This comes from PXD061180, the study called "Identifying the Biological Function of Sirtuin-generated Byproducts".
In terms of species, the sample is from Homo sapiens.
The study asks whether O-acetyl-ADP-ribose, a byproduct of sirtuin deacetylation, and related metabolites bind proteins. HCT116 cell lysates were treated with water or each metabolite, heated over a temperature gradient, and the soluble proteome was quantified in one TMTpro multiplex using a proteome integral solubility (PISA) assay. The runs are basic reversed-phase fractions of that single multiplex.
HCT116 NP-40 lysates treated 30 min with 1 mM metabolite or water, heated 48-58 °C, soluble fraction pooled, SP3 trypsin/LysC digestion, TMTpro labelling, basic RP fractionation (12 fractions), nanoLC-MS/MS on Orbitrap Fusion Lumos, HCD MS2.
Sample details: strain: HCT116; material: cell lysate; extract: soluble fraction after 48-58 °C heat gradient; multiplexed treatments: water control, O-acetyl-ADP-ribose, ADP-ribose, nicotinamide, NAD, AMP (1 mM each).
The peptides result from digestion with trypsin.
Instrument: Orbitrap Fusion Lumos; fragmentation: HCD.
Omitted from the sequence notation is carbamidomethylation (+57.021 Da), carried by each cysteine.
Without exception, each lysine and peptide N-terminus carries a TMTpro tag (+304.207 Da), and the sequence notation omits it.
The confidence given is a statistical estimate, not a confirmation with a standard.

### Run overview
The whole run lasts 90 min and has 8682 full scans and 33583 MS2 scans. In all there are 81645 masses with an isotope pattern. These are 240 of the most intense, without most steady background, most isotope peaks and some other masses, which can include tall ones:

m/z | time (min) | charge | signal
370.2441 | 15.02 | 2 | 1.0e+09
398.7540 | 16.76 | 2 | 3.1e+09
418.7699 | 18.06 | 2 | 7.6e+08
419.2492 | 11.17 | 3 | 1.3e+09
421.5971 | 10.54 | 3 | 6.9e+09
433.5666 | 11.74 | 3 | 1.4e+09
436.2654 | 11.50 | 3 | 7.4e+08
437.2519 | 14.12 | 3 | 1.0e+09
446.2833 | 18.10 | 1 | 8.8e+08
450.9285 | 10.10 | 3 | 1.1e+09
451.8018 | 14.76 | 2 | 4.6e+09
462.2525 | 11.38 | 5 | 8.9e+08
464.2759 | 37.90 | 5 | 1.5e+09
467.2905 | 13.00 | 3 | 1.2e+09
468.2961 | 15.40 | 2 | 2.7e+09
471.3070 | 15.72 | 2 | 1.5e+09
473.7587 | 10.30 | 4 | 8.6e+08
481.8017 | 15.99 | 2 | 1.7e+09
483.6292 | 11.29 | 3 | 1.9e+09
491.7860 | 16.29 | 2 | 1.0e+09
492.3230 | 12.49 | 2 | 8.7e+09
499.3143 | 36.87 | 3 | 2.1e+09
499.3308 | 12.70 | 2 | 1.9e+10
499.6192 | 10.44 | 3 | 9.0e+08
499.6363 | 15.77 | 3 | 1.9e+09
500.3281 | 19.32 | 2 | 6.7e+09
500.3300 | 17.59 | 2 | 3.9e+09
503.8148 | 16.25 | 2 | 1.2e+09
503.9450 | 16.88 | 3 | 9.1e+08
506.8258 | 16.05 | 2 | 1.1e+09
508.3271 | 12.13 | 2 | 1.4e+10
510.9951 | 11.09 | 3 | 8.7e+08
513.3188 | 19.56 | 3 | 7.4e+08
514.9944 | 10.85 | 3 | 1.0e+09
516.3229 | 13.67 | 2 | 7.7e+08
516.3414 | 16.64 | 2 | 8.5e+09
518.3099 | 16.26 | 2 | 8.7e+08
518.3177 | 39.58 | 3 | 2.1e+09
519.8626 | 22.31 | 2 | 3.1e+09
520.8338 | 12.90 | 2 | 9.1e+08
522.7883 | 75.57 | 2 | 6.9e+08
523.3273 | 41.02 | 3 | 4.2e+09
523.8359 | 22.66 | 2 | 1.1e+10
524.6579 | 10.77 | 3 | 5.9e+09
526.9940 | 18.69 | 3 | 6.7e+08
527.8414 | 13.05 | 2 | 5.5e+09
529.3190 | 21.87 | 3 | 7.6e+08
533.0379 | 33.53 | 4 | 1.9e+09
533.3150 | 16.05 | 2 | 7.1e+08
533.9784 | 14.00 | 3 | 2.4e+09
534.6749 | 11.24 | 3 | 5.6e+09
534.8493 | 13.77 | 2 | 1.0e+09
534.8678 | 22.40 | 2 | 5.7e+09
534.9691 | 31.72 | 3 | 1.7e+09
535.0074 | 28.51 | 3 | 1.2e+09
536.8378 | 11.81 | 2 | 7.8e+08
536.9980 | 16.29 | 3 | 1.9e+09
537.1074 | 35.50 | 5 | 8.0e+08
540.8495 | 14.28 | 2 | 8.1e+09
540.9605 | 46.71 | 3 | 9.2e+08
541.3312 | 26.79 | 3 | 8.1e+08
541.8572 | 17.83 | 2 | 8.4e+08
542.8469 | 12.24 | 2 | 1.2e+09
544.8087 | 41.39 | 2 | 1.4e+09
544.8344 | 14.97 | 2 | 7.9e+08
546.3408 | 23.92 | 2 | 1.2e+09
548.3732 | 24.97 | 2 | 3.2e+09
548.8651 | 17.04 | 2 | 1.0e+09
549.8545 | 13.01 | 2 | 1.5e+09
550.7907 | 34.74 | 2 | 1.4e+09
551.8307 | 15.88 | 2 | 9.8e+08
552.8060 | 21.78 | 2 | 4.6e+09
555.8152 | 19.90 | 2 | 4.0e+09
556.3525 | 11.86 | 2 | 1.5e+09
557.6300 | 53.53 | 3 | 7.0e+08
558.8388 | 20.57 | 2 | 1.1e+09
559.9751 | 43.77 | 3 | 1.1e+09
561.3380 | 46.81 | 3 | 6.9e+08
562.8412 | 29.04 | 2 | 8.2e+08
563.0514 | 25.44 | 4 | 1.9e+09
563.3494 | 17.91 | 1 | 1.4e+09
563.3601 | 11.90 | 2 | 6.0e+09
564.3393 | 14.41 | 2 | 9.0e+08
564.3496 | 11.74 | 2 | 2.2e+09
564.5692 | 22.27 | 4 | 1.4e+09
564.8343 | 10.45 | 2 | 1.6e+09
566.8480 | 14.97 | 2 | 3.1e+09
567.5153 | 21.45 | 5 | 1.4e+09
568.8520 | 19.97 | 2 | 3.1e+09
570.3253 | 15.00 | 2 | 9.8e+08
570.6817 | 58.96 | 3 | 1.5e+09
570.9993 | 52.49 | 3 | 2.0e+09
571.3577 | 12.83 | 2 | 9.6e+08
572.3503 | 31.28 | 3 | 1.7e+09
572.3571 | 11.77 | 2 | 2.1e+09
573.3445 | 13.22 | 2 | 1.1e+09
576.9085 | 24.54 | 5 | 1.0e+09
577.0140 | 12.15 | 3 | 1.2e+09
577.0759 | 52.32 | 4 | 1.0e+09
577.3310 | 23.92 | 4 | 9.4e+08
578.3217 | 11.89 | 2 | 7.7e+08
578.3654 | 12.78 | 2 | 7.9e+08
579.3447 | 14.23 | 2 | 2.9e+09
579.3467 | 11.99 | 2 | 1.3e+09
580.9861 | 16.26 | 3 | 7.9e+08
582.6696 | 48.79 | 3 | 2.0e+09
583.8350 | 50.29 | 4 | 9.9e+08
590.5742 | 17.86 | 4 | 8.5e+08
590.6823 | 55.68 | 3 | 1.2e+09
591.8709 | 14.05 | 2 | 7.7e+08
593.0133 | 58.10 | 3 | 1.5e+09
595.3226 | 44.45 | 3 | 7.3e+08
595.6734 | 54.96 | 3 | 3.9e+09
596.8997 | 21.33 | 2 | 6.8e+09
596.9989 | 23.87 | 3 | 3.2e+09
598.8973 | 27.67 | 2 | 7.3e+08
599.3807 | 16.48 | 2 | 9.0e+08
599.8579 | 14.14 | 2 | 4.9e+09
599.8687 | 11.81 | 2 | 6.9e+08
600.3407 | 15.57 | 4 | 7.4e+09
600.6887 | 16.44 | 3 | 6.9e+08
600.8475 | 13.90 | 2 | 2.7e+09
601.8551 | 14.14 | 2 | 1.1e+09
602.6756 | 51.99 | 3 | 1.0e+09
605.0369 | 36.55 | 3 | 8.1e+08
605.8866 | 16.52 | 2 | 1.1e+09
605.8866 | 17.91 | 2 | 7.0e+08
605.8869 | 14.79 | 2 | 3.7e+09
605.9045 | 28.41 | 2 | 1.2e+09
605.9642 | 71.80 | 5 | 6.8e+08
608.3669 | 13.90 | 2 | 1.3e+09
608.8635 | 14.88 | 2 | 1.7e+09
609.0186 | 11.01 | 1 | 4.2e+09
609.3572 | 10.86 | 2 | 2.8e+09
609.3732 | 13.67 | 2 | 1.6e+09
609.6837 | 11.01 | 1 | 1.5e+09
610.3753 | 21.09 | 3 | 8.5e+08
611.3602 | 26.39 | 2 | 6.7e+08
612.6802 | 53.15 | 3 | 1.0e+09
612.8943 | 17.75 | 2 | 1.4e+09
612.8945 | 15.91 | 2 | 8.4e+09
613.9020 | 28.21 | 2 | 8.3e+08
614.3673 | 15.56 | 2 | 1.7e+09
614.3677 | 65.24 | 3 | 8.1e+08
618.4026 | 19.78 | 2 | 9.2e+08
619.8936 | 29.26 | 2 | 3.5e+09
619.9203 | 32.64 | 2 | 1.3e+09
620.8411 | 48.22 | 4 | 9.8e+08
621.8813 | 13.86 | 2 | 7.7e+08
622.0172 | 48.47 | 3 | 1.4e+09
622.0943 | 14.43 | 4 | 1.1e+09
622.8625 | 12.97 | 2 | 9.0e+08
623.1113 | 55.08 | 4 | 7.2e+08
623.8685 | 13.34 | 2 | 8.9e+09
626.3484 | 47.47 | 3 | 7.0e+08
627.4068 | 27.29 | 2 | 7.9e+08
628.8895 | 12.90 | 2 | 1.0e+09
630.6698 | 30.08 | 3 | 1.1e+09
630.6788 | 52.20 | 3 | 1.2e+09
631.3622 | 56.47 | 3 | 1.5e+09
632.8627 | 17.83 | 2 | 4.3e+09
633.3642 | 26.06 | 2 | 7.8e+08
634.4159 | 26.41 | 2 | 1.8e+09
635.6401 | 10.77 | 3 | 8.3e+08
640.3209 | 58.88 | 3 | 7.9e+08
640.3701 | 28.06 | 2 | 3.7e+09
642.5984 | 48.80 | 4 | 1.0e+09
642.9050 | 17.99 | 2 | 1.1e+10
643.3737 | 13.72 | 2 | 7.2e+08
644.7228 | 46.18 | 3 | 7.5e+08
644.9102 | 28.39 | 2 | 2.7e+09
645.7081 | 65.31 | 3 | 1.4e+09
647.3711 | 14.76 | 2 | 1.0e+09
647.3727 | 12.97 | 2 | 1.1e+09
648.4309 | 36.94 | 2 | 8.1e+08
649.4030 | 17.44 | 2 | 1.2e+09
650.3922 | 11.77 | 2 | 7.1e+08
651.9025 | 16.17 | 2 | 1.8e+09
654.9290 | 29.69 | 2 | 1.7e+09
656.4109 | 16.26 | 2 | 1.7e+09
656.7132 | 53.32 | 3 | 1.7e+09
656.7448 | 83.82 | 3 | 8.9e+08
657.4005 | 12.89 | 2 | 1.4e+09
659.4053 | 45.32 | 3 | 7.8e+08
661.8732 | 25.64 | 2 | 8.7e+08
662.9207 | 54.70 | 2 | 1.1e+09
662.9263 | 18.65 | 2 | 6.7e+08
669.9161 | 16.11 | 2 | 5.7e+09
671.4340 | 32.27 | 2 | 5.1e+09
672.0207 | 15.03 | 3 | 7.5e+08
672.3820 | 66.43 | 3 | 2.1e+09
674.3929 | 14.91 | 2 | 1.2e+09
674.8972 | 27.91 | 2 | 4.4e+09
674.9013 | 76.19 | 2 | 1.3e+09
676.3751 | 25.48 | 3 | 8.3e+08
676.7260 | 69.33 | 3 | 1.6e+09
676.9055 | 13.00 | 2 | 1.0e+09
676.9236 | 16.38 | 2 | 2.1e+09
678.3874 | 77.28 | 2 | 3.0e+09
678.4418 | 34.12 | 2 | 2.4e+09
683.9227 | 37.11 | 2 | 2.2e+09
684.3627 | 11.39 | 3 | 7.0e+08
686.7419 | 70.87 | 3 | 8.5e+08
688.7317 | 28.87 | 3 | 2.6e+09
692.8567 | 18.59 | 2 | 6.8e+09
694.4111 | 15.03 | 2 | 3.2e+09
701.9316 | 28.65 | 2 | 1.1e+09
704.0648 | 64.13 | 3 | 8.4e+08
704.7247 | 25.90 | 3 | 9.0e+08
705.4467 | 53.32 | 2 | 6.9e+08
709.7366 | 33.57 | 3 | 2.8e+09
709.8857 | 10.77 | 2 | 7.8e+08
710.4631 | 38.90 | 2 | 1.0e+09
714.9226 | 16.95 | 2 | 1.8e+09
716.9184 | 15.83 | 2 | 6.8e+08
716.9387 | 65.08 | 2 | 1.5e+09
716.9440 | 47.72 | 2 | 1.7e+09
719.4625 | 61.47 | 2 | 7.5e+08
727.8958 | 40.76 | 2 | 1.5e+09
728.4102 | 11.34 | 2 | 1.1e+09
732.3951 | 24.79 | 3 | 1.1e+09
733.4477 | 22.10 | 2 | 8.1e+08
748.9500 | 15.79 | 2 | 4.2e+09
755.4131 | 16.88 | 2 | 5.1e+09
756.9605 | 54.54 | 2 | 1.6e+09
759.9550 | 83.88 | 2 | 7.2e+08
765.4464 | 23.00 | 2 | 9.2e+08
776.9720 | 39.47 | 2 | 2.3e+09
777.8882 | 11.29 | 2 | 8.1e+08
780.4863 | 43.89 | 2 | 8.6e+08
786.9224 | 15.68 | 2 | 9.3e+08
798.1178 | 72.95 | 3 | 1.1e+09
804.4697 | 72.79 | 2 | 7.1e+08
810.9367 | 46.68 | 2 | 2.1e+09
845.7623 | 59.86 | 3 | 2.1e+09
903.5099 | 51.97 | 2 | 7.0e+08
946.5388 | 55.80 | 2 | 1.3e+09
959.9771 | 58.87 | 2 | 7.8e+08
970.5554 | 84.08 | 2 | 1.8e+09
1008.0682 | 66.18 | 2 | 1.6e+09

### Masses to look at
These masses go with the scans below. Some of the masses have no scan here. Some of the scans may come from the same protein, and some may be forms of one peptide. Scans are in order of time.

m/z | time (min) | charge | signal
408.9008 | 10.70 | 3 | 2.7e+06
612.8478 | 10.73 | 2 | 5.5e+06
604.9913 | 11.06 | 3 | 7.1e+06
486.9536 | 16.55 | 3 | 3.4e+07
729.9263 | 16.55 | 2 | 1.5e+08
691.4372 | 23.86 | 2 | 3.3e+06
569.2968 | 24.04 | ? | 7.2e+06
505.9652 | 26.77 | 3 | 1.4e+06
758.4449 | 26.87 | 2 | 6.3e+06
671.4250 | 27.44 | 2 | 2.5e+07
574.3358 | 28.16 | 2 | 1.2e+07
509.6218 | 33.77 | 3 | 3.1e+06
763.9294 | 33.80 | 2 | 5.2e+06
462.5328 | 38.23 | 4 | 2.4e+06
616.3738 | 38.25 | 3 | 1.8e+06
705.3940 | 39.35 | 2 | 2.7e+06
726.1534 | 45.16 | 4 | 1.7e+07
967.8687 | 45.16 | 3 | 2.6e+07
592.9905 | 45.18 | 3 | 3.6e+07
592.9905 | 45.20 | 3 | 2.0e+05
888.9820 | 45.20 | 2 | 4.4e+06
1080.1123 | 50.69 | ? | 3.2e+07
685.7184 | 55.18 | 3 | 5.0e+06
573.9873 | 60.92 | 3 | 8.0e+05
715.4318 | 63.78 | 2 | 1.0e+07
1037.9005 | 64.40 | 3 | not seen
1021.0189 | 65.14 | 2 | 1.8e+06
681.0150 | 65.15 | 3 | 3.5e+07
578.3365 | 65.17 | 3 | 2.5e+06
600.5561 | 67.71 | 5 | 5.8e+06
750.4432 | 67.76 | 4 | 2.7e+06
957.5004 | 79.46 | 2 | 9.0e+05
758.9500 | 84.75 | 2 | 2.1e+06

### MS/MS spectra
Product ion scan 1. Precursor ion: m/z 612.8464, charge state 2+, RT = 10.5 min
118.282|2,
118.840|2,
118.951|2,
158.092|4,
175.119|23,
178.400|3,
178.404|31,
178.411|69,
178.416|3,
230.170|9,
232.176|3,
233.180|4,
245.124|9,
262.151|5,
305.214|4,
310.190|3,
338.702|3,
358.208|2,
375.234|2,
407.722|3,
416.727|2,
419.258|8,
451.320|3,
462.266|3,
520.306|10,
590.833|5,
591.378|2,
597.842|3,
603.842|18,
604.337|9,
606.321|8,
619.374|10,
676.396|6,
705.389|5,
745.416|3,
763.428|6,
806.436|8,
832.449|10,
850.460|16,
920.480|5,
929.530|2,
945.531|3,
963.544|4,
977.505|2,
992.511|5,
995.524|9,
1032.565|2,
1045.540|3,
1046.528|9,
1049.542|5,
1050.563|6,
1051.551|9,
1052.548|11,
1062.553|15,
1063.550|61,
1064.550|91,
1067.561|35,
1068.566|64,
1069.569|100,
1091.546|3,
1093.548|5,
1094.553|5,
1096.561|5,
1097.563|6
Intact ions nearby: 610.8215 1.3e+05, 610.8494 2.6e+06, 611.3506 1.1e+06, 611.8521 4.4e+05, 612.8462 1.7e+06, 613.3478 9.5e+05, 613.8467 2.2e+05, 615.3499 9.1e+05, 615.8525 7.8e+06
Peptide call: NTVGSSISR
Probability: 0.99
Also possible: none
Fragment ions: y1-NH3 = 158.092, y1 = 175.119, y2-NH3 = 245.124, y2 = 262.151, intact tag = 305.214, y3-NH3 = 358.208, y3 = 375.234, b1 = 419.258, y4 = 462.266, b2 = 520.306, a3 = 591.378, precursor-H2O²⁺ = 603.842, precursor-NH3²⁺ = 604.337, y6 = 606.321, b3 = 619.374, b4 = 676.396, y7 = 705.389, b5-H2O = 745.416, b5 = 763.428, y8 = 806.436, b6-H2O = 832.449, b6 = 850.460, b7-H2O = 945.531, b7 = 963.544, b8-H2O = 1032.565

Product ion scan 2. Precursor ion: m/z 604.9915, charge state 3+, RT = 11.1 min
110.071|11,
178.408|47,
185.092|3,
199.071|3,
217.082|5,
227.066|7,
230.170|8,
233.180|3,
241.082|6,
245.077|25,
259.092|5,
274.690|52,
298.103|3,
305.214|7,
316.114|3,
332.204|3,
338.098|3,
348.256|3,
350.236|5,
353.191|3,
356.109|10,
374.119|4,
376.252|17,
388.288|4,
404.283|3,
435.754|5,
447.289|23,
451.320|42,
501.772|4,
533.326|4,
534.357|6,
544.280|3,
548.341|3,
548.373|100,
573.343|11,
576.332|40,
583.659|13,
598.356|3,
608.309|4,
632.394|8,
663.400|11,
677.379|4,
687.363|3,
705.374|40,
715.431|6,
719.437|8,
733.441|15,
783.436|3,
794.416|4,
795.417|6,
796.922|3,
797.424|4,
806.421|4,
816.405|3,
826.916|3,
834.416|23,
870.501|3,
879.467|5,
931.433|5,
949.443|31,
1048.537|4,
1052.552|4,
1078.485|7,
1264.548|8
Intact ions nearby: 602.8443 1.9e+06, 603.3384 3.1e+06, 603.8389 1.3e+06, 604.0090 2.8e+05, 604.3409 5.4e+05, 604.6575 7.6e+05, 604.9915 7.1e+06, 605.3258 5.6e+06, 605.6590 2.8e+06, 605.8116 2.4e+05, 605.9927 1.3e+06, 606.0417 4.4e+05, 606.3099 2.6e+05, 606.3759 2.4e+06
Peptide call: VEVTHCGQM[+15.9949]K
Probability: 0.99
Also possible: none
Fragment ions: H immonium = 110.071, intact tag = 305.214, b1 = 404.283, b5²⁺ = 435.754, y1 = 451.320, b2 = 533.326, y2-CH4SO = 534.357, b7²⁺ = 544.280, precursor-CH4SO³⁺ = 583.659, y2 = 598.356, b8²⁺ = 608.309, b3 = 632.394, b4-H2O = 715.431, y4-CH4SO = 719.437, b4 = 733.441, y4 = 783.436, b5 = 870.501, y5-CH4SO = 879.467

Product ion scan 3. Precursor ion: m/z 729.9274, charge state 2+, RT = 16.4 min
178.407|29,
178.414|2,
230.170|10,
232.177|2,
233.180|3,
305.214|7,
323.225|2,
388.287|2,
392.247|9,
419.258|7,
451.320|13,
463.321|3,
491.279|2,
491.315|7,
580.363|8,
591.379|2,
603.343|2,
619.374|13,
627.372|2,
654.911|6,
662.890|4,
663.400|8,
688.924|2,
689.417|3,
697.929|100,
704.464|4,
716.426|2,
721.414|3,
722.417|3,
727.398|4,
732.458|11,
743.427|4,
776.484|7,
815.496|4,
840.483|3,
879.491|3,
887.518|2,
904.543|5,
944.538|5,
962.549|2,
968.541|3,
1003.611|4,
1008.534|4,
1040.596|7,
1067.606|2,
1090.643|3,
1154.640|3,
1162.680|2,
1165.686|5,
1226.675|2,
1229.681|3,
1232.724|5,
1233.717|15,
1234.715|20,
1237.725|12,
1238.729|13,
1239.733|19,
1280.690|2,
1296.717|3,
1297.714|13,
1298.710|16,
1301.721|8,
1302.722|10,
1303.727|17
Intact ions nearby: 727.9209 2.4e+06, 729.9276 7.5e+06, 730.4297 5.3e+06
Peptide call: SVQLM[+15.9949]EK
Probability: 0.99
Also possible: none
Fragment ions: intact tag = 305.214, b1 = 392.247, y1 = 451.320, a2 = 463.321, b2 = 491.315, y2 = 580.363, a3 = 591.379, b3 = 619.374, y3-CH4SO = 663.400, precursor-CH4SO²⁺ = 697.929, a4 = 704.464, precursor-NH3²⁺ = 721.414, y3 = 727.398, b4 = 732.458, y4-CH4SO = 776.484, b5-CH4SO = 815.496, y4 = 840.483, b5 = 879.491, y5-CH4SO = 904.543, b6-CH4SO = 944.538, y5 = 968.541, y6-CH4SO = 1003.611, b6 = 1008.534, y6 = 1067.606

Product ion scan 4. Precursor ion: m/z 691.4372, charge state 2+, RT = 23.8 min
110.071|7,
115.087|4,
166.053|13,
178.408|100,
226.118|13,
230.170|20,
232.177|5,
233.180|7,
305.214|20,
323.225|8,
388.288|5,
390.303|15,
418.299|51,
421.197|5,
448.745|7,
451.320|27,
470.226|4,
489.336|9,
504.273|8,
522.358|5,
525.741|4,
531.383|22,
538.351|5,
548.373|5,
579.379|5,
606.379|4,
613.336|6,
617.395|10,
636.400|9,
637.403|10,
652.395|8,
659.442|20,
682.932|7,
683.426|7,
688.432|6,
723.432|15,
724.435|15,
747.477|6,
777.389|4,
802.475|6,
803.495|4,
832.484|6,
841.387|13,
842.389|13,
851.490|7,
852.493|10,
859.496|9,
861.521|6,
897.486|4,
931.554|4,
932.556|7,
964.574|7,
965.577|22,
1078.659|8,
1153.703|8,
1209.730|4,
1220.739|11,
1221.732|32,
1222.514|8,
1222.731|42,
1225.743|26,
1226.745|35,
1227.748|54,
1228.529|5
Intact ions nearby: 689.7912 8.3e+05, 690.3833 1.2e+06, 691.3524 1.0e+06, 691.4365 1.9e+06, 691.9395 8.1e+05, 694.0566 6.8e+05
Peptide call: LLQSGGAK
Probability: 0.99
Also possible: none
Fragment ions: intact tag = 305.214, a1 = 390.303, b1 = 418.299, y1 = 451.320, y2 = 522.358, b2 = 531.383, y3 = 579.379, y4 = 636.400, b3 = 659.442, y5 = 723.432, b5 = 803.495, y6 = 851.490, b7 = 931.554, y7 = 964.574

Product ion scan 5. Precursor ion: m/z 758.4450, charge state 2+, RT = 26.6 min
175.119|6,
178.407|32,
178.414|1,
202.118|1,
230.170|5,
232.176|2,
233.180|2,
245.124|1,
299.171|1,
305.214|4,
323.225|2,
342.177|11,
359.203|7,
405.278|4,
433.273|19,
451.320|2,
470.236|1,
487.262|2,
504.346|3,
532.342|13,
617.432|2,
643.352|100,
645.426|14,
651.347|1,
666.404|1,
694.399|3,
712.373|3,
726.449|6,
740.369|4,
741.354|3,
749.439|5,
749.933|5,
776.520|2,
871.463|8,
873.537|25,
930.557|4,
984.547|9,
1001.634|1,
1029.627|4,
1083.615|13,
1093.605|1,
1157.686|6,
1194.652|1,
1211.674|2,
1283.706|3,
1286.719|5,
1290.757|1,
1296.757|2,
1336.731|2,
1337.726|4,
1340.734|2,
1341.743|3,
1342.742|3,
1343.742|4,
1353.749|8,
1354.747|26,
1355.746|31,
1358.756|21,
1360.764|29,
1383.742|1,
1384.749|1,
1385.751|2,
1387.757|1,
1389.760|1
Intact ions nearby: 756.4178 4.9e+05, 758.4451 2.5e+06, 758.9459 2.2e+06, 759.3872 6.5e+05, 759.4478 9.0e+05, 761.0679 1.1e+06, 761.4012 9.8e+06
Peptide call: QVLLN[+0.9840]GVQPSR
Probability: 0.99
Also possible: none
Fragment ions: y1 = 175.119, y2-NH3 = 245.124, intact tag = 305.214, y3-NH3 = 342.177, y3 = 359.203, a1 = 405.278, b1 = 433.273, y4-NH3 = 470.236, y4 = 487.262, a2 = 504.346, b2 = 532.342, a3 = 617.432, y6 = 643.352, b3 = 645.426, y7-H2O = 740.369, y7-NH3 = 741.354, precursor-H2O²⁺ = 749.439, precursor-NH3²⁺ = 749.933, y8 = 871.463, b5 = 873.537, b6 = 930.557, y9 = 984.547, a7 = 1001.634, b7 = 1029.627, y10 = 1083.615, b8 = 1157.686

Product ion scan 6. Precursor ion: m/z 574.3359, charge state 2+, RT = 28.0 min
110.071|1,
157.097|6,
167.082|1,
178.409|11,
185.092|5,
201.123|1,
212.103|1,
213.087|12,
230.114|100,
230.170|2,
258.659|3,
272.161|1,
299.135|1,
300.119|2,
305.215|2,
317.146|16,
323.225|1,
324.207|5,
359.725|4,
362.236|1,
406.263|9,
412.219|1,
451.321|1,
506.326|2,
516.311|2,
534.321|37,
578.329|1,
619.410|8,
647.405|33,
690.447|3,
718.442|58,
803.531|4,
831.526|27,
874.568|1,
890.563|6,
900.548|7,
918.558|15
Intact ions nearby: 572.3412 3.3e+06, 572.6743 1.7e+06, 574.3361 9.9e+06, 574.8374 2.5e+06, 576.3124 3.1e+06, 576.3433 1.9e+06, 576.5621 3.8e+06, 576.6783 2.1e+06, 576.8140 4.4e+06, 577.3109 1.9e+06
Peptide call: TQIALSPN
Probability: 0.99
Also possible: none
Fragment ions: internal SP-CO = 157.097, internal SP-H2O = 167.082, internal SP = 185.092, internal LS = 201.123, y2-H2O = 212.103, y2-NH3 = 213.087, y2 = 230.114, internal ALS = 272.161, y3-H2O = 299.135, y3-NH3 = 300.119, intact tag = 305.215, y3 = 317.146, b1 = 406.263, y4-H2O = 412.219, a2 = 506.326, b2-H2O = 516.311, b2 = 534.321, a3 = 619.410, b3 = 647.405, a4 = 690.447, b4 = 718.442, a5 = 803.531, b5 = 831.526, a6 = 890.563, b6-H2O = 900.548, b6 = 918.558

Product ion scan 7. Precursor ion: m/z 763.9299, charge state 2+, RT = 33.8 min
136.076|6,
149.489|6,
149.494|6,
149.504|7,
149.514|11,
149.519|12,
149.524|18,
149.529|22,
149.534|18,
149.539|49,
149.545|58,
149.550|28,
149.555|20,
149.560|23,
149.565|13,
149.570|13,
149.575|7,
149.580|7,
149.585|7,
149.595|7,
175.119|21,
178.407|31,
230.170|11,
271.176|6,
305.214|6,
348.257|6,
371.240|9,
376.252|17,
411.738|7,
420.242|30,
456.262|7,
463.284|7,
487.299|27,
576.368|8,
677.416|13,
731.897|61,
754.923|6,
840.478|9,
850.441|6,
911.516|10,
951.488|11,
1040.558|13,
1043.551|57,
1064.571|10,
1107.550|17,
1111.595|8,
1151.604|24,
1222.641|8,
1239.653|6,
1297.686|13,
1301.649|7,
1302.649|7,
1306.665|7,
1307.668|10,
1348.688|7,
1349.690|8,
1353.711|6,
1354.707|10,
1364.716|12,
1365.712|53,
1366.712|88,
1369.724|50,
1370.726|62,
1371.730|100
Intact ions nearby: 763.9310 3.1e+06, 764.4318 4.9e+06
Peptide call: ASLTYAEAQLR
Probability: 0.99
Also possible: none
Fragment ions: Y immonium = 136.076, y1 = 175.119, y2-NH3 = 271.176, intact tag = 305.214, a1 = 348.257, b1 = 376.252, b2 = 463.284, y4 = 487.299, b3 = 576.368, b4 = 677.416, precursor-H2O²⁺ = 754.923, b5 = 840.478, y7 = 850.441, b6 = 911.516, y8 = 951.488, b7 = 1040.558, y9 = 1064.571, b8 = 1111.595, y10 = 1151.604, b9 = 1239.653

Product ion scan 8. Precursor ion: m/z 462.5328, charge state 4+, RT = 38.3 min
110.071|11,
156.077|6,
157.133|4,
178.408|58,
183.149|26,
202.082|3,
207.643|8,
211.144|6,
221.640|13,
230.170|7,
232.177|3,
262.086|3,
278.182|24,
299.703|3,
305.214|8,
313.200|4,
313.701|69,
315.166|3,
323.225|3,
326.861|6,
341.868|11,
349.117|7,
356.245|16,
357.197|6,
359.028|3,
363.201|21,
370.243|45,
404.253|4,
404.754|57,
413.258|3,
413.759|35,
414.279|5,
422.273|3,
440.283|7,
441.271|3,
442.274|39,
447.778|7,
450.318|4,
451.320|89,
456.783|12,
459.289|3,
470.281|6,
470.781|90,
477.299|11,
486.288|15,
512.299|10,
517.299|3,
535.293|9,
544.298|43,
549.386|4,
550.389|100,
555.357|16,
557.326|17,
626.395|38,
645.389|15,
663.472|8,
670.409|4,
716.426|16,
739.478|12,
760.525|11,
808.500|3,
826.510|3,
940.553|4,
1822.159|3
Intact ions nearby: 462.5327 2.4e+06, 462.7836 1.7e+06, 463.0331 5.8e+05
Peptide call: HLAISNM[+15.9949]PLVK
Probability: 0.99
Also possible: none
Fragment ions: H immonium = 110.071, internal PL-CO = 183.149, internal SN = 202.082, internal PL = 211.144, b1²⁺ = 221.640, internal NM[+15.9949] = 262.086, b2²⁺ = 278.182, intact tag = 305.214, b3²⁺ = 313.701, internal ISN = 315.166, internal SNM[+15.9949] = 349.117, b4²⁺ = 370.243, b5-H2O²⁺ = 404.754, b5²⁺ = 413.759, a1 = 414.279, b1 = 442.274, y1 = 451.320, b6²⁺ = 470.781, b7-H2O²⁺ = 535.293, b7²⁺ = 544.298, y2 = 550.389, b2 = 555.357, b3 = 626.395, y3 = 663.472, b4 = 739.478, y4 = 760.525, b5-H2O = 808.500, b5 = 826.510, b6 = 940.553

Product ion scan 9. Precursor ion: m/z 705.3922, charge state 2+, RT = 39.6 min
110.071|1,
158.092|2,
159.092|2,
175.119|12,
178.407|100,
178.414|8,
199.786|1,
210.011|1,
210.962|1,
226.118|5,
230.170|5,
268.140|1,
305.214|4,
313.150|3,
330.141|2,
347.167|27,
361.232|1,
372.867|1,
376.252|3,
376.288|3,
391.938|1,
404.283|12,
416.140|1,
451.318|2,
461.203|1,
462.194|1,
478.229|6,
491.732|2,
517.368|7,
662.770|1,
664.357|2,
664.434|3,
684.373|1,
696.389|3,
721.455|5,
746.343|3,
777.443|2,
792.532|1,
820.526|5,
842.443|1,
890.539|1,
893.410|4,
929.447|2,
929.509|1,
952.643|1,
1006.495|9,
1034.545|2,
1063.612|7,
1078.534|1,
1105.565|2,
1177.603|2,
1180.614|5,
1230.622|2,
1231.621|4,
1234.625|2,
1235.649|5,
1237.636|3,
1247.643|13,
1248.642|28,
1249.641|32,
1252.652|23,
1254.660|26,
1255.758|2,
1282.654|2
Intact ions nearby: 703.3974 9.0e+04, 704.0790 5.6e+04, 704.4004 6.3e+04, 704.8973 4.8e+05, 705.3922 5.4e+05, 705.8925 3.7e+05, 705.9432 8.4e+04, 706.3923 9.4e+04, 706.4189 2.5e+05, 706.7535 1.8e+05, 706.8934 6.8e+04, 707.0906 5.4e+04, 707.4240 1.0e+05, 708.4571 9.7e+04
Peptide call: VIFGVQDGDR
Probability: 0.99
Also possible: none
Fragment ions: y1-NH3 = 158.092, y1 = 175.119, intact tag = 305.214, y3-NH3 = 330.141, y3 = 347.167, a1 = 376.288, b1 = 404.283, internal QDGD = 416.140, y4 = 462.194, b2 = 517.368, b3 = 664.434, precursor-H2O²⁺ = 696.389, b4 = 721.455, y7 = 746.343, a5 = 792.532, b5 = 820.526, y8 = 893.410, y9 = 1006.495, b7 = 1063.612, b9 = 1235.649

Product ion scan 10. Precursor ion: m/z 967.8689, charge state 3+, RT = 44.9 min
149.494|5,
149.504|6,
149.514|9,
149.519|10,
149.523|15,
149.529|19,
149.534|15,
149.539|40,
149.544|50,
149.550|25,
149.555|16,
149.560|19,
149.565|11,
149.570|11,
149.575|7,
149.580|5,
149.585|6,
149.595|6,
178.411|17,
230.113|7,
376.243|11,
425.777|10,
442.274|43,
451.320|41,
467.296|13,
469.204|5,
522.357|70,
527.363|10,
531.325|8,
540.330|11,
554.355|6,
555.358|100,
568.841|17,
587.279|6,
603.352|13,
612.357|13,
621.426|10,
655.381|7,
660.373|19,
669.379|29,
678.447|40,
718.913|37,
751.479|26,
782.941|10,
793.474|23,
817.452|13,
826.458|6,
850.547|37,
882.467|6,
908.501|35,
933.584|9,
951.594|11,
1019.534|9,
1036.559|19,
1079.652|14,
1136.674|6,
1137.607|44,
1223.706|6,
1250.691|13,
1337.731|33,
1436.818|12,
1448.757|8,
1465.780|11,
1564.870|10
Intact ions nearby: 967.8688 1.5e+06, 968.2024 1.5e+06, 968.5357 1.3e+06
Peptide call: HIPVVTQGSNVQSLTQDDGVAK
Probability: 0.99
Also possible: none
Fragment ions: internal TQ = 230.113, b4²⁺ = 376.243, b5²⁺ = 425.777, b1 = 442.274, y1 = 451.320, b6-H2O²⁺ = 467.296, y2 = 522.357, a2 = 527.363, b7-H2O²⁺ = 531.325, b7²⁺ = 540.330, b2 = 555.358, b8²⁺ = 568.841, b9-H2O²⁺ = 603.352, b9²⁺ = 612.357, y3 = 621.426, b10-H2O²⁺ = 660.373, b10²⁺ = 669.379, y4 = 678.447, b11²⁺ = 718.913, b4 = 751.479, b12²⁺ = 782.941, y5 = 793.474, b13-H2O²⁺ = 817.452, b13²⁺ = 826.458, b5 = 850.547, y6 = 908.501, b6-H2O = 933.584, b6 = 951.594, y7-NH3 = 1019.534, y7 = 1036.559, b7 = 1079.652, b8 = 1136.674, y8 = 1137.607, b9 = 1223.706, y9 = 1250.691, b11 = 1436.818, y11-NH3 = 1448.757, y11 = 1465.780, b12 = 1564.870

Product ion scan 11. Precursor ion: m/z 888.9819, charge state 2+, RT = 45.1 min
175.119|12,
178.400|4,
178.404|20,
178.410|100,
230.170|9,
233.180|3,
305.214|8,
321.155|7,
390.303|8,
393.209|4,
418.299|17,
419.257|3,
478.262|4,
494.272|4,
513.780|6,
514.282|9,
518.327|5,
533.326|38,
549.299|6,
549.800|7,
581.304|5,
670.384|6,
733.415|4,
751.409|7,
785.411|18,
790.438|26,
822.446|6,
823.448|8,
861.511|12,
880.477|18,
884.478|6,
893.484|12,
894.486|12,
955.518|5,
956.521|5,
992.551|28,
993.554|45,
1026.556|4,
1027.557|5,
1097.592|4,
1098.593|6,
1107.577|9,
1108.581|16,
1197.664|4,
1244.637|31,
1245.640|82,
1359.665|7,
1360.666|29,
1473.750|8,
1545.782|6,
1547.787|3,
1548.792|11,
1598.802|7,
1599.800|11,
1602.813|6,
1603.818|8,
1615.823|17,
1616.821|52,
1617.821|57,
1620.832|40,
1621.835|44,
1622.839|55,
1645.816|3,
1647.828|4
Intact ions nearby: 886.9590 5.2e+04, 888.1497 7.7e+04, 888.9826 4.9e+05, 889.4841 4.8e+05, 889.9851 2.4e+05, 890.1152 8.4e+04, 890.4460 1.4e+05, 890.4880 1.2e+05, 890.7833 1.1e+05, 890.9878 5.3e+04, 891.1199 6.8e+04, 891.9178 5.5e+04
Peptide call: LDHDVAAAVSGVYR
Probability: 0.99
Also possible: none
Fragment ions: y1 = 175.119, intact tag = 305.214, y2-NH3 = 321.155, a1 = 390.303, b1 = 418.299, y4 = 494.272, b7²⁺ = 513.780, b2 = 533.326, b8²⁺ = 549.299, b8²⁺ iso1 = 549.800, y5 = 581.304, b3 = 670.384, y7 = 751.409, b4 = 785.411, y8 = 822.446, b5 = 884.478, y9 = 893.484, y9 iso1 = 894.486, b6 = 955.518, b6 iso1 = 956.521, y10 = 992.551, b7 = 1026.556, b7 iso1 = 1027.557, b8 = 1097.592, b8 iso1 = 1098.593, y11 = 1107.577, y12 = 1244.637, y13 = 1359.665

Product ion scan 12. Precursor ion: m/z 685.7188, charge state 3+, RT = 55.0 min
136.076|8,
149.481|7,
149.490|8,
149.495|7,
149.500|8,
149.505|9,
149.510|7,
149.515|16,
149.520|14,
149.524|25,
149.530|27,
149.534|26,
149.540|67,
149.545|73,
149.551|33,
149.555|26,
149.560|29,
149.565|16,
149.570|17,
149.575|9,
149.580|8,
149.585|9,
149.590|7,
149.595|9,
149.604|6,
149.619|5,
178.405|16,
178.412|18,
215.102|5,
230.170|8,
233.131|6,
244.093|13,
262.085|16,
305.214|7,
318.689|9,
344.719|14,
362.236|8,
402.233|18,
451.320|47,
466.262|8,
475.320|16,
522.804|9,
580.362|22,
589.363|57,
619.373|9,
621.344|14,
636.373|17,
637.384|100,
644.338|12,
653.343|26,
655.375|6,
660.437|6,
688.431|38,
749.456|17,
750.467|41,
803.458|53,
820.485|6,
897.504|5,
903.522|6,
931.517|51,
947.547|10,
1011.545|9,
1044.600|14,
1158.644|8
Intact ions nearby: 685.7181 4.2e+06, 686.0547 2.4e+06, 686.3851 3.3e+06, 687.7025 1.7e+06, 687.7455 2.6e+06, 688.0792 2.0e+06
Peptide call: GLNVDQLNM[+15.9949]LGEK
Probability: 0.99
Also possible: none
Fragment ions: intact tag = 305.214, b1 = 362.236, y1 = 451.320, b2 = 475.320, y2 = 580.362, b3 = 589.363, y3-H2O = 619.373, y3 = 637.384, a4 = 660.437, b4 = 688.431, y4 = 750.467, b5 = 803.458, y5 = 897.504, a6 = 903.522, b6 = 931.517, y6-CH4SO = 947.547, y6 = 1011.545, b7 = 1044.600, b8 = 1158.644

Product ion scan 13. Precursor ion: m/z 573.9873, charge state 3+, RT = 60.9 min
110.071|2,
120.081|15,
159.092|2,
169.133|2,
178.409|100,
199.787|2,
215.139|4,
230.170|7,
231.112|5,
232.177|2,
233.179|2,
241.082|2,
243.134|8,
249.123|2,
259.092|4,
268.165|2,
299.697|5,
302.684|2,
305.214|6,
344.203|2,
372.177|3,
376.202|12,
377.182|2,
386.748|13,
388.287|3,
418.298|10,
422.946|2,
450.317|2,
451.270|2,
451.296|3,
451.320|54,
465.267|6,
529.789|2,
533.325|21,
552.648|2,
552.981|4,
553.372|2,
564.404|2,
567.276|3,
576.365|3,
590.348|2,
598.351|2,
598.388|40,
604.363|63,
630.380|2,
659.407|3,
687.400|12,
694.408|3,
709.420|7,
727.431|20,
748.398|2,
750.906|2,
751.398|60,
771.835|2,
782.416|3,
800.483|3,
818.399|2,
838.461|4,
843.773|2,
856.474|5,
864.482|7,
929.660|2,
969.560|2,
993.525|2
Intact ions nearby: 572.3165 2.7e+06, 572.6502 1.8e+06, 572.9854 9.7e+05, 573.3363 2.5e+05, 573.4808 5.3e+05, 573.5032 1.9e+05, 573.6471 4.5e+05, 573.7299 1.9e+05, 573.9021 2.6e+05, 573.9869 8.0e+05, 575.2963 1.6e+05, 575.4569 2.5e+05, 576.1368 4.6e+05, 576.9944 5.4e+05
Peptide call: LDAM[+15.9949]LEEFK
Probability: 0.99
Also possible: none
Fragment ions: F immonium = 120.081, internal LE-CO = 215.139, internal EE-H2O = 241.082, internal LE = 243.134, internal EE = 259.092, y2²⁺ = 299.697, intact tag = 305.214, internal LEE = 372.177, b1 = 418.298, y1 = 451.320, b2 = 533.325, a3 = 576.365, y2 = 598.388, b3 = 604.363, b4-CH4SO = 687.400, y3-H2O = 709.420, y3 = 727.431, b4 = 751.398, b5-CH4SO = 800.483, y4-H2O = 838.461, y4 = 856.474, b5 = 864.482, y5 = 969.560, b6 = 993.525

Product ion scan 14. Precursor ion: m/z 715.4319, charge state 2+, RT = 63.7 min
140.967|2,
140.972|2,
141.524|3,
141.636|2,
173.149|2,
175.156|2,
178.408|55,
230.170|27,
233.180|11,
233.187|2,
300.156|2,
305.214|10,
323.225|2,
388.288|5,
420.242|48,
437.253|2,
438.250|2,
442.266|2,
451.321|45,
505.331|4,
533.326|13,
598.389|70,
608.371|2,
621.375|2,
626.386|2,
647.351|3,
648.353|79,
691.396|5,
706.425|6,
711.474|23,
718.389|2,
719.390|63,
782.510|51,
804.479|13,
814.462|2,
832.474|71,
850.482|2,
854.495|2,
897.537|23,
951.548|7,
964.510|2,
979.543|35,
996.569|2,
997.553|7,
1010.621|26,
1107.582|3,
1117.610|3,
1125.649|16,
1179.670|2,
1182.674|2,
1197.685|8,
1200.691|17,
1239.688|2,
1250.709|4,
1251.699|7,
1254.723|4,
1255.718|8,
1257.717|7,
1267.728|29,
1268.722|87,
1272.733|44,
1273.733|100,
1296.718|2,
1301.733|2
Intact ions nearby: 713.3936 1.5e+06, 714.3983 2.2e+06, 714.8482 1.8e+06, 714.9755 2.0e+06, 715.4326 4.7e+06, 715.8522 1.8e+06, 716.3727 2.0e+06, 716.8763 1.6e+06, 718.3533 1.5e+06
Peptide call: DIDAIFK
Probability: 0.99
Also possible: none
Fragment ions: internal IDA = 300.156, intact tag = 305.214, b1 = 420.242, y1 = 451.321, a2 = 505.331, b2 = 533.326, y2 = 598.389, b3 = 648.353, a4 = 691.396, precursor-H2O²⁺ = 706.425, y3 = 711.474, b4 = 719.390, y4 = 782.510, a5 = 804.479, b5-H2O = 814.462, b5 = 832.474, y5 = 897.537, a6 = 951.548, b6 = 979.543, y6 = 1010.621

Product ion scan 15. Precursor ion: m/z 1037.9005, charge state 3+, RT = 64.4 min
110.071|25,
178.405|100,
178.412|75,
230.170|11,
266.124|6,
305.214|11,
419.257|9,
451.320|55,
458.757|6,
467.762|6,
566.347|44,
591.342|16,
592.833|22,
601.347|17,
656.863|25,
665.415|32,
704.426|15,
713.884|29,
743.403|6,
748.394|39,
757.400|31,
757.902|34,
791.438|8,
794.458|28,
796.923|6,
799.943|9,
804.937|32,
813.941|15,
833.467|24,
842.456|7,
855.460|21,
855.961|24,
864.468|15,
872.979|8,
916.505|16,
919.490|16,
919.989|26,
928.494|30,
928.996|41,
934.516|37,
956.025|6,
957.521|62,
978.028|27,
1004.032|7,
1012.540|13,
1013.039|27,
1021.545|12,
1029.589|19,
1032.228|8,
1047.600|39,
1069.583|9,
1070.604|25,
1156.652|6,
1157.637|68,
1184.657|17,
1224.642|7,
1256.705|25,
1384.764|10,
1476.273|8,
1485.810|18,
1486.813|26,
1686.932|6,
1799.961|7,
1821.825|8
Peptide call: NTALETLHQNSITQVSIYEVDK
Probability: 0.99
Also possible: none
Fragment ions: H immonium = 110.071, internal HQ = 266.124, intact tag = 305.214, b1 = 419.257, y1 = 451.320, y2 = 566.347, b3 = 591.342, b8²⁺ = 592.833, b9²⁺ = 656.863, y3 = 665.415, b4 = 704.426, b10²⁺ = 713.884, y10²⁺ = 743.403, b11-H2O²⁺ = 748.394, b11²⁺ = 757.400, b11²⁺ iso1 = 757.902, y11-NH3²⁺ = 791.438, y4 = 794.458, b12-H2O²⁺ = 804.937, b12²⁺ = 813.941, b5 = 833.467, b13-H2O²⁺ = 855.460, b13-H2O²⁺ iso1 = 855.961, b13²⁺ = 864.468, b6-H2O = 916.505, b14-H2O²⁺ = 919.490, b14-NH3²⁺ = 919.989, b14²⁺ = 928.494, b14²⁺ iso1 = 928.996, b6 = 934.516, y5 = 957.521, b15²⁺ = 978.028, b16-H2O²⁺ = 1012.540, b16-NH3²⁺ = 1013.039, b16²⁺ = 1021.545, b7-H2O = 1029.589, precursor-NH3³⁺ = 1032.228, b7 = 1047.600, b17-NH3²⁺ = 1069.583, y6 = 1070.604, y7 = 1157.637, b8 = 1184.657, y8 = 1256.705, y9 = 1384.764, y10 = 1485.810, y10 iso1 = 1486.813, y13 = 1799.961

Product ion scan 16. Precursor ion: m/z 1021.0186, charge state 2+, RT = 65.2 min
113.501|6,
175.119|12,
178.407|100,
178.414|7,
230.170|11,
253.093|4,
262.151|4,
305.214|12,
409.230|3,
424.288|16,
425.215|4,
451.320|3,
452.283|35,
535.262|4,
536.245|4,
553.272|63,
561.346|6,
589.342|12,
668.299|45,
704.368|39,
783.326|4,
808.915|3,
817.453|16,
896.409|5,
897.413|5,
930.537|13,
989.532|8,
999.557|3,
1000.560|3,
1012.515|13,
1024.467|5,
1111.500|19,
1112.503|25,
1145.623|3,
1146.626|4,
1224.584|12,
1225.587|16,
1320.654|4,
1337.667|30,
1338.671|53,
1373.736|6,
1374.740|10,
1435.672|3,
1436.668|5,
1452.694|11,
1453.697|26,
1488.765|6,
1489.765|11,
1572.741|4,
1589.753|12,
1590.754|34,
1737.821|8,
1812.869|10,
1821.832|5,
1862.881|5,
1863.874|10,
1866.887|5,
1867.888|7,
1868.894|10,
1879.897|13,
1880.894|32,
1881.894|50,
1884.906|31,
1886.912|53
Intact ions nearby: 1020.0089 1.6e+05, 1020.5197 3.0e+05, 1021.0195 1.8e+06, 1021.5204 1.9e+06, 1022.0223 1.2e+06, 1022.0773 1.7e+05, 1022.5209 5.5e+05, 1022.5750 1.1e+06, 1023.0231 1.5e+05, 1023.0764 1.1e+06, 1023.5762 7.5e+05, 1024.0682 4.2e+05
Peptide call: FHDLLSQLDDQYSR
Probability: 0.99
Also possible: none
Fragment ions: y1 = 175.119, internal HD = 253.093, y2 = 262.151, intact tag = 305.214, a1 = 424.288, y3 = 425.215, b1 = 452.283, y4-H2O = 535.262, y4-NH3 = 536.245, y4 = 553.272, a2 = 561.346, b2 = 589.342, y5 = 668.299, b3 = 704.368, y6 = 783.326, b11²⁺ = 808.915, b4 = 817.453, y7 = 896.409, y7 iso1 = 897.413, b5 = 930.537, b6-H2O = 999.557, b6-H2O iso1 = 1000.560, y8 = 1024.467, y9 = 1111.500, y9 iso1 = 1112.503, b7 = 1145.623, b7 iso1 = 1146.626, y10 = 1224.584, y10 iso1 = 1225.587, y11 = 1337.667, b9 = 1373.736, y12-NH3 = 1435.672, y12-NH3 iso1 = 1436.668, y12 = 1452.694, b10 = 1488.765, y13-NH3 = 1572.741, y13 = 1589.753

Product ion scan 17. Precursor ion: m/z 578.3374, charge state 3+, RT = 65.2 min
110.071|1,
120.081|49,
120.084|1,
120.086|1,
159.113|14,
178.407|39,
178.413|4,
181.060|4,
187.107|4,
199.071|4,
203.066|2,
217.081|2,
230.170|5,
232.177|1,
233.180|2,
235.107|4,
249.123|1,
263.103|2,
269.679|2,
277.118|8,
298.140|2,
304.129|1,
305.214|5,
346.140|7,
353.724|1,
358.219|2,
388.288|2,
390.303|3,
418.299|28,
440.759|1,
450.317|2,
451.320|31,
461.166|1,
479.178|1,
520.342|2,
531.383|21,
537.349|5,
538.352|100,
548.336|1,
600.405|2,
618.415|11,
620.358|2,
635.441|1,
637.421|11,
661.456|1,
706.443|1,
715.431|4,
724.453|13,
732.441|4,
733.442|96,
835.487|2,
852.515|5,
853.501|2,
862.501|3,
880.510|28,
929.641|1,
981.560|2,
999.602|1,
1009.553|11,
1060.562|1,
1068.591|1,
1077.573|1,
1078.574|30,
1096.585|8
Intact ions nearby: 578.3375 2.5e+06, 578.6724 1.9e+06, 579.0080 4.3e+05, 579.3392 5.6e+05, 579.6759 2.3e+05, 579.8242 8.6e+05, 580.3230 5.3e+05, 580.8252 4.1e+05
Peptide call: IISDFESVSK
Probability: 0.99
Also possible: none
Fragment ions: F immonium = 120.081, internal SV-CO = 159.113, internal SV = 187.107, internal ES-H2O = 199.071, internal SD = 203.066, internal ES = 217.081, internal DF-CO = 235.107, internal FE-CO = 249.123, internal DF = 263.103, y2²⁺ = 269.679, internal FE = 277.118, intact tag = 305.214, y4-H2O²⁺ = 353.724, a1 = 390.303, b1 = 418.299, y1 = 451.320, internal SDFE = 479.178, y2-H2O = 520.342, b2 = 531.383, y2 = 538.352, b3-H2O = 600.405, b3 = 618.415, y3 = 637.421, y4-H2O = 706.443, b4-H2O = 715.431, y4 = 724.453, b4 = 733.442, y5-H2O = 835.487, a5 = 852.515, y5 = 853.501, b5-H2O = 862.501, b5 = 880.510, a6 = 981.560, b6 = 1009.553, a7 = 1068.591, b7-H2O = 1078.574, b7 = 1096.585

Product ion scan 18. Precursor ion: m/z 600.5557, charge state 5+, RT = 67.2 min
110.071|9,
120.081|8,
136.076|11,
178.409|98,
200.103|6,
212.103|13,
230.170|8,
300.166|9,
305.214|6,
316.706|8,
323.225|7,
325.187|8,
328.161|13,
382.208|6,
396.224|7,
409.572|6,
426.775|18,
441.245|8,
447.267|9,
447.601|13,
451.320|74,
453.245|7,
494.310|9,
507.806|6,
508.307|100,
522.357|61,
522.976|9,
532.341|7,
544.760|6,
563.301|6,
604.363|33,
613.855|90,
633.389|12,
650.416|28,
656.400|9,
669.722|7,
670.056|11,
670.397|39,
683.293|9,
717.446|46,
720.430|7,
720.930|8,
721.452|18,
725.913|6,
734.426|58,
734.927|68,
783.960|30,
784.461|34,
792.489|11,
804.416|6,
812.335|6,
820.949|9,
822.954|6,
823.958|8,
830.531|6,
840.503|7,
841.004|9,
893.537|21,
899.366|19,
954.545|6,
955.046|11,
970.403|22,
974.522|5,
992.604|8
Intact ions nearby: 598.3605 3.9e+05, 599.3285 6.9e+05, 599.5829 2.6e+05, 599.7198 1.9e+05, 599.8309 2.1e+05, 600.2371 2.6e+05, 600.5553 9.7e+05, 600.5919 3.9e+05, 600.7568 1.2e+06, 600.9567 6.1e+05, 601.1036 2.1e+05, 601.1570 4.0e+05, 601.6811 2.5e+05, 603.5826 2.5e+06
Peptide call: DKYPNLQVIGGNVVTAAQAK
Probability: 0.99
Also possible: none
Fragment ions: Y immonium = 136.076, internal AQ = 200.103, internal PN = 212.103, intact tag = 305.214, internal PNL = 325.187, internal GGNV = 328.161, b2²⁺ = 426.775, y1 = 451.320, internal PNLQ = 453.245, b3²⁺ = 508.307, y2 = 522.357, b5²⁺ = 613.855, y3-NH3 = 633.389, y3 = 650.416, b6²⁺ = 670.397, y4 = 721.452, b7-NH3²⁺ = 725.913, b7²⁺ = 734.426, b7²⁺ iso1 = 734.927, b8²⁺ = 783.960, b8²⁺ iso1 = 784.461, y5 = 792.489, b9²⁺ = 840.503, b9²⁺ iso1 = 841.004, y6 = 893.537, b12²⁺ = 954.545, b12²⁺ iso1 = 955.046, y7 = 992.604

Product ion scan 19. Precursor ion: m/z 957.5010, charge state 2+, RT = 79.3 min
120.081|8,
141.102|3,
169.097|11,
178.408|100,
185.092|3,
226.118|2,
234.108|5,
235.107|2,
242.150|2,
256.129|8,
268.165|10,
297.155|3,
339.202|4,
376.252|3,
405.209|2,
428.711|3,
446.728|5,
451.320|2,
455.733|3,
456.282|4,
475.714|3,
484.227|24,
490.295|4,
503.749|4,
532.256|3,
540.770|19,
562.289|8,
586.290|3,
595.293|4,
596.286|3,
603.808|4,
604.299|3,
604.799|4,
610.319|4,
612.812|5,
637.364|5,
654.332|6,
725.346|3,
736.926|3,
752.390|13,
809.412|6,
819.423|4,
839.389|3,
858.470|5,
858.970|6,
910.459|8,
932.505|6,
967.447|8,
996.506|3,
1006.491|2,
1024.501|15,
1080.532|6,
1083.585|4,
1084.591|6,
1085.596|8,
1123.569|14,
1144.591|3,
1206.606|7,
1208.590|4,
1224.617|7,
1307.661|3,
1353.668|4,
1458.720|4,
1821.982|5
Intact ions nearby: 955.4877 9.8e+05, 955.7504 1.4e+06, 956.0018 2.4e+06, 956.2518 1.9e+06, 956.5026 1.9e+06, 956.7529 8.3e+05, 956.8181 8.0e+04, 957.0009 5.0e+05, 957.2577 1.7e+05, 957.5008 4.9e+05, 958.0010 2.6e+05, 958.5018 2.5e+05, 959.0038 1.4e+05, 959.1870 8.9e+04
Peptide call: M[+15.9949]SADNQLQVIFITN
Probability: 0.90
Also possible: none
Fragment ions: F immonium = 120.081, y2 = 234.108, b3 = 610.319, b4 = 725.346, b5 = 839.389, b6 = 967.447, b7 = 1080.532, b8-CH4SO = 1144.591, b8 = 1208.590, b9 = 1307.661

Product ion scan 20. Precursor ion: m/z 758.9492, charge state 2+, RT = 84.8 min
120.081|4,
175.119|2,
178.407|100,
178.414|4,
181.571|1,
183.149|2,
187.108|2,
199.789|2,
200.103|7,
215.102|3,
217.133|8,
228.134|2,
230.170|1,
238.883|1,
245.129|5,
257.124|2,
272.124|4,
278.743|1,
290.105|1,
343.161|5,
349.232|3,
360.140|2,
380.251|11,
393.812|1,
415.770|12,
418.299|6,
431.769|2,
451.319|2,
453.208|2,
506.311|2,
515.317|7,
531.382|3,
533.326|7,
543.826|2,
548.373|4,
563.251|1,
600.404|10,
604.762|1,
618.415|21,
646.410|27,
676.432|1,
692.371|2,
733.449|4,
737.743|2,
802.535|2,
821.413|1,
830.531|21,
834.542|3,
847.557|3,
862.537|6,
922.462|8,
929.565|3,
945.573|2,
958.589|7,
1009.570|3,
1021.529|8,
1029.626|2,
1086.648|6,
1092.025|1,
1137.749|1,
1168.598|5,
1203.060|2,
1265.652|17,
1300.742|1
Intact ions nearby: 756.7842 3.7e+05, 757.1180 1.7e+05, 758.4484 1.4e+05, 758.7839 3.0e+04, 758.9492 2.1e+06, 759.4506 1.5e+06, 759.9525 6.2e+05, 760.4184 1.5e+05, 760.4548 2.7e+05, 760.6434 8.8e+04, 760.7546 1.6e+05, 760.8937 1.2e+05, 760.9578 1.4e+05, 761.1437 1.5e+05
Peptide call: LDLLAQAGVDVV
Probability: 0.99
Also possible: none
Fragment ions: internal AGV = 228.134, internal QAG = 257.124, internal GVD = 272.124, internal AGVD = 343.161, b1 = 418.299, b2-H2O = 515.317, b2 = 533.326, a3 = 618.415, b3 = 646.410, a5 = 802.535, b5 = 830.531, b6 = 958.589, b7 = 1029.626, b8 = 1086.648, b10 = 1300.742

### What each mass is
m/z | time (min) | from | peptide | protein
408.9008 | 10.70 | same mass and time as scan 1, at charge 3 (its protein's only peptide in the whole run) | NTVGSSISR | GFPT1 (or a close relative) (rests on one peptide)
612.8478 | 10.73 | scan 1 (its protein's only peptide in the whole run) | NTVGSSISR | GFPT1 (or a close relative) (rests on one peptide)
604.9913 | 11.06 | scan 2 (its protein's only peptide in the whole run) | VEVTHCGQM[+15.9949]K | AGO4 (or a close relative) (rests on one peptide)
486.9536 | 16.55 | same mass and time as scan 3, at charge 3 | SVQLM[+15.9949]EK | C3 of Bos taurus, a contaminant
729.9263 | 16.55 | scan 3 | SVQLM[+15.9949]EK | C3 of Bos taurus, a contaminant
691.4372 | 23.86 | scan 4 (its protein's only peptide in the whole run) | LLQSGGAK | TOPBP1 (rests on one peptide)
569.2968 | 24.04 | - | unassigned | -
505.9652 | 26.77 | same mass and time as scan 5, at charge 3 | QVLLN[+0.9840]GVQPSR | C3 of Bos taurus, a contaminant
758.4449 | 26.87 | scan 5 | QVLLN[+0.9840]GVQPSR | C3 of Bos taurus, a contaminant
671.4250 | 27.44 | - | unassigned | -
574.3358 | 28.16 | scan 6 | TQIALSPN | ARPC1A
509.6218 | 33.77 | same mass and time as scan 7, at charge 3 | ASLTYAEAQLR | DIS3
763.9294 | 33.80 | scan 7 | ASLTYAEAQLR | DIS3
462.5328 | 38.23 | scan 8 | HLAISNM[+15.9949]PLVK | ERAP1
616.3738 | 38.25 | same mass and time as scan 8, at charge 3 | HLAISNM[+15.9949]PLVK | ERAP1
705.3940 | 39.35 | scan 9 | VIFGVQDGDR | C3 of Bos taurus, a contaminant
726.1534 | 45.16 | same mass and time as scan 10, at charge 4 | HIPVVTQGSNVQSLTQDDGVAK | C3 of Bos taurus, a contaminant
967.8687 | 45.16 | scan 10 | HIPVVTQGSNVQSLTQDDGVAK | C3 of Bos taurus, a contaminant
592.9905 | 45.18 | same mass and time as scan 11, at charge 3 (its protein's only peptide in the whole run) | LDHDVAAAVSGVYR | BLOC1S3 (rests on one peptide)
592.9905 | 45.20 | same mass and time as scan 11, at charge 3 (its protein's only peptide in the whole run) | LDHDVAAAVSGVYR | BLOC1S3 (rests on one peptide)
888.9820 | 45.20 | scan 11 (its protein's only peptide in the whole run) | LDHDVAAAVSGVYR | BLOC1S3 (rests on one peptide)
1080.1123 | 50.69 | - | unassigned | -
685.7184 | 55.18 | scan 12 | GLNVDQLNM[+15.9949]LGEK | STAT1
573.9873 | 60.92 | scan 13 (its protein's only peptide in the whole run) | LDAM[+15.9949]LEEFK | CNNM2 (or a close relative) (rests on one peptide)
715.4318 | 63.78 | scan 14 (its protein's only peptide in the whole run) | DIDAIFK | EIF4H (rests on one peptide)
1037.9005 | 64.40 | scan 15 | NTALETLHQNSITQVSIYEVDK | ARPC1A
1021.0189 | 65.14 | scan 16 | FHDLLSQLDDQYSR | STAT1
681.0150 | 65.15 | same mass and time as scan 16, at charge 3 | FHDLLSQLDDQYSR | STAT1
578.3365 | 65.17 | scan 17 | IISDFESVSK | ERAP1
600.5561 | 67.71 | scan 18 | DKYPNLQVIGGNVVTAAQAK | IMPDH2
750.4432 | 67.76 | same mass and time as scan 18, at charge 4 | DKYPNLQVIGGNVVTAAQAK | IMPDH2
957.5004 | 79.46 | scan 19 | M[+15.9949]SADNQLQVIFITN | DIS3
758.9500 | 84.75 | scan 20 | LDLLAQAGVDVV | IMPDH2

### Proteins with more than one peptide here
- Scans 3, 5, 9 and 10: 4 peptides of Complement C3 (C3, Q2UVX4, Bos taurus), a common contaminant. These scans cover residues 270-279, 304-314, 385-406 and 670-676 of its 1661 residues.
- Scans 6 and 15: 2 peptides of Actin-related protein 2/3 complex subunit 1A (ARPC1A, Q92747). These scans cover residues 21-28 and 316-337 of its 370 residues.
- Scans 7 and 19: 2 peptides of Exosome complex exonuclease RRP44 (DIS3, Q9Y2L1). These scans cover residues 163-176 and 586-596 of its 958 residues.
- Scans 8 and 17: 2 peptides of Endoplasmic reticulum aminopeptidase 1 (ERAP1, Q9NZ08). These scans cover residues 213-223 and 250-259 of its 941 residues.
- Scans 12 and 16: 2 peptides of Signal transducer and activator of transcription 1-alpha/beta (STAT1, P42224). These scans cover residues 57-70 and 513-525 of its 750 residues.
- Scans 18 and 20: 2 peptides of Inosine-5'-monophosphate dehydrogenase 2 (IMPDH2, P12268). These scans cover residues 260-271 and 292-311 of its 514 residues.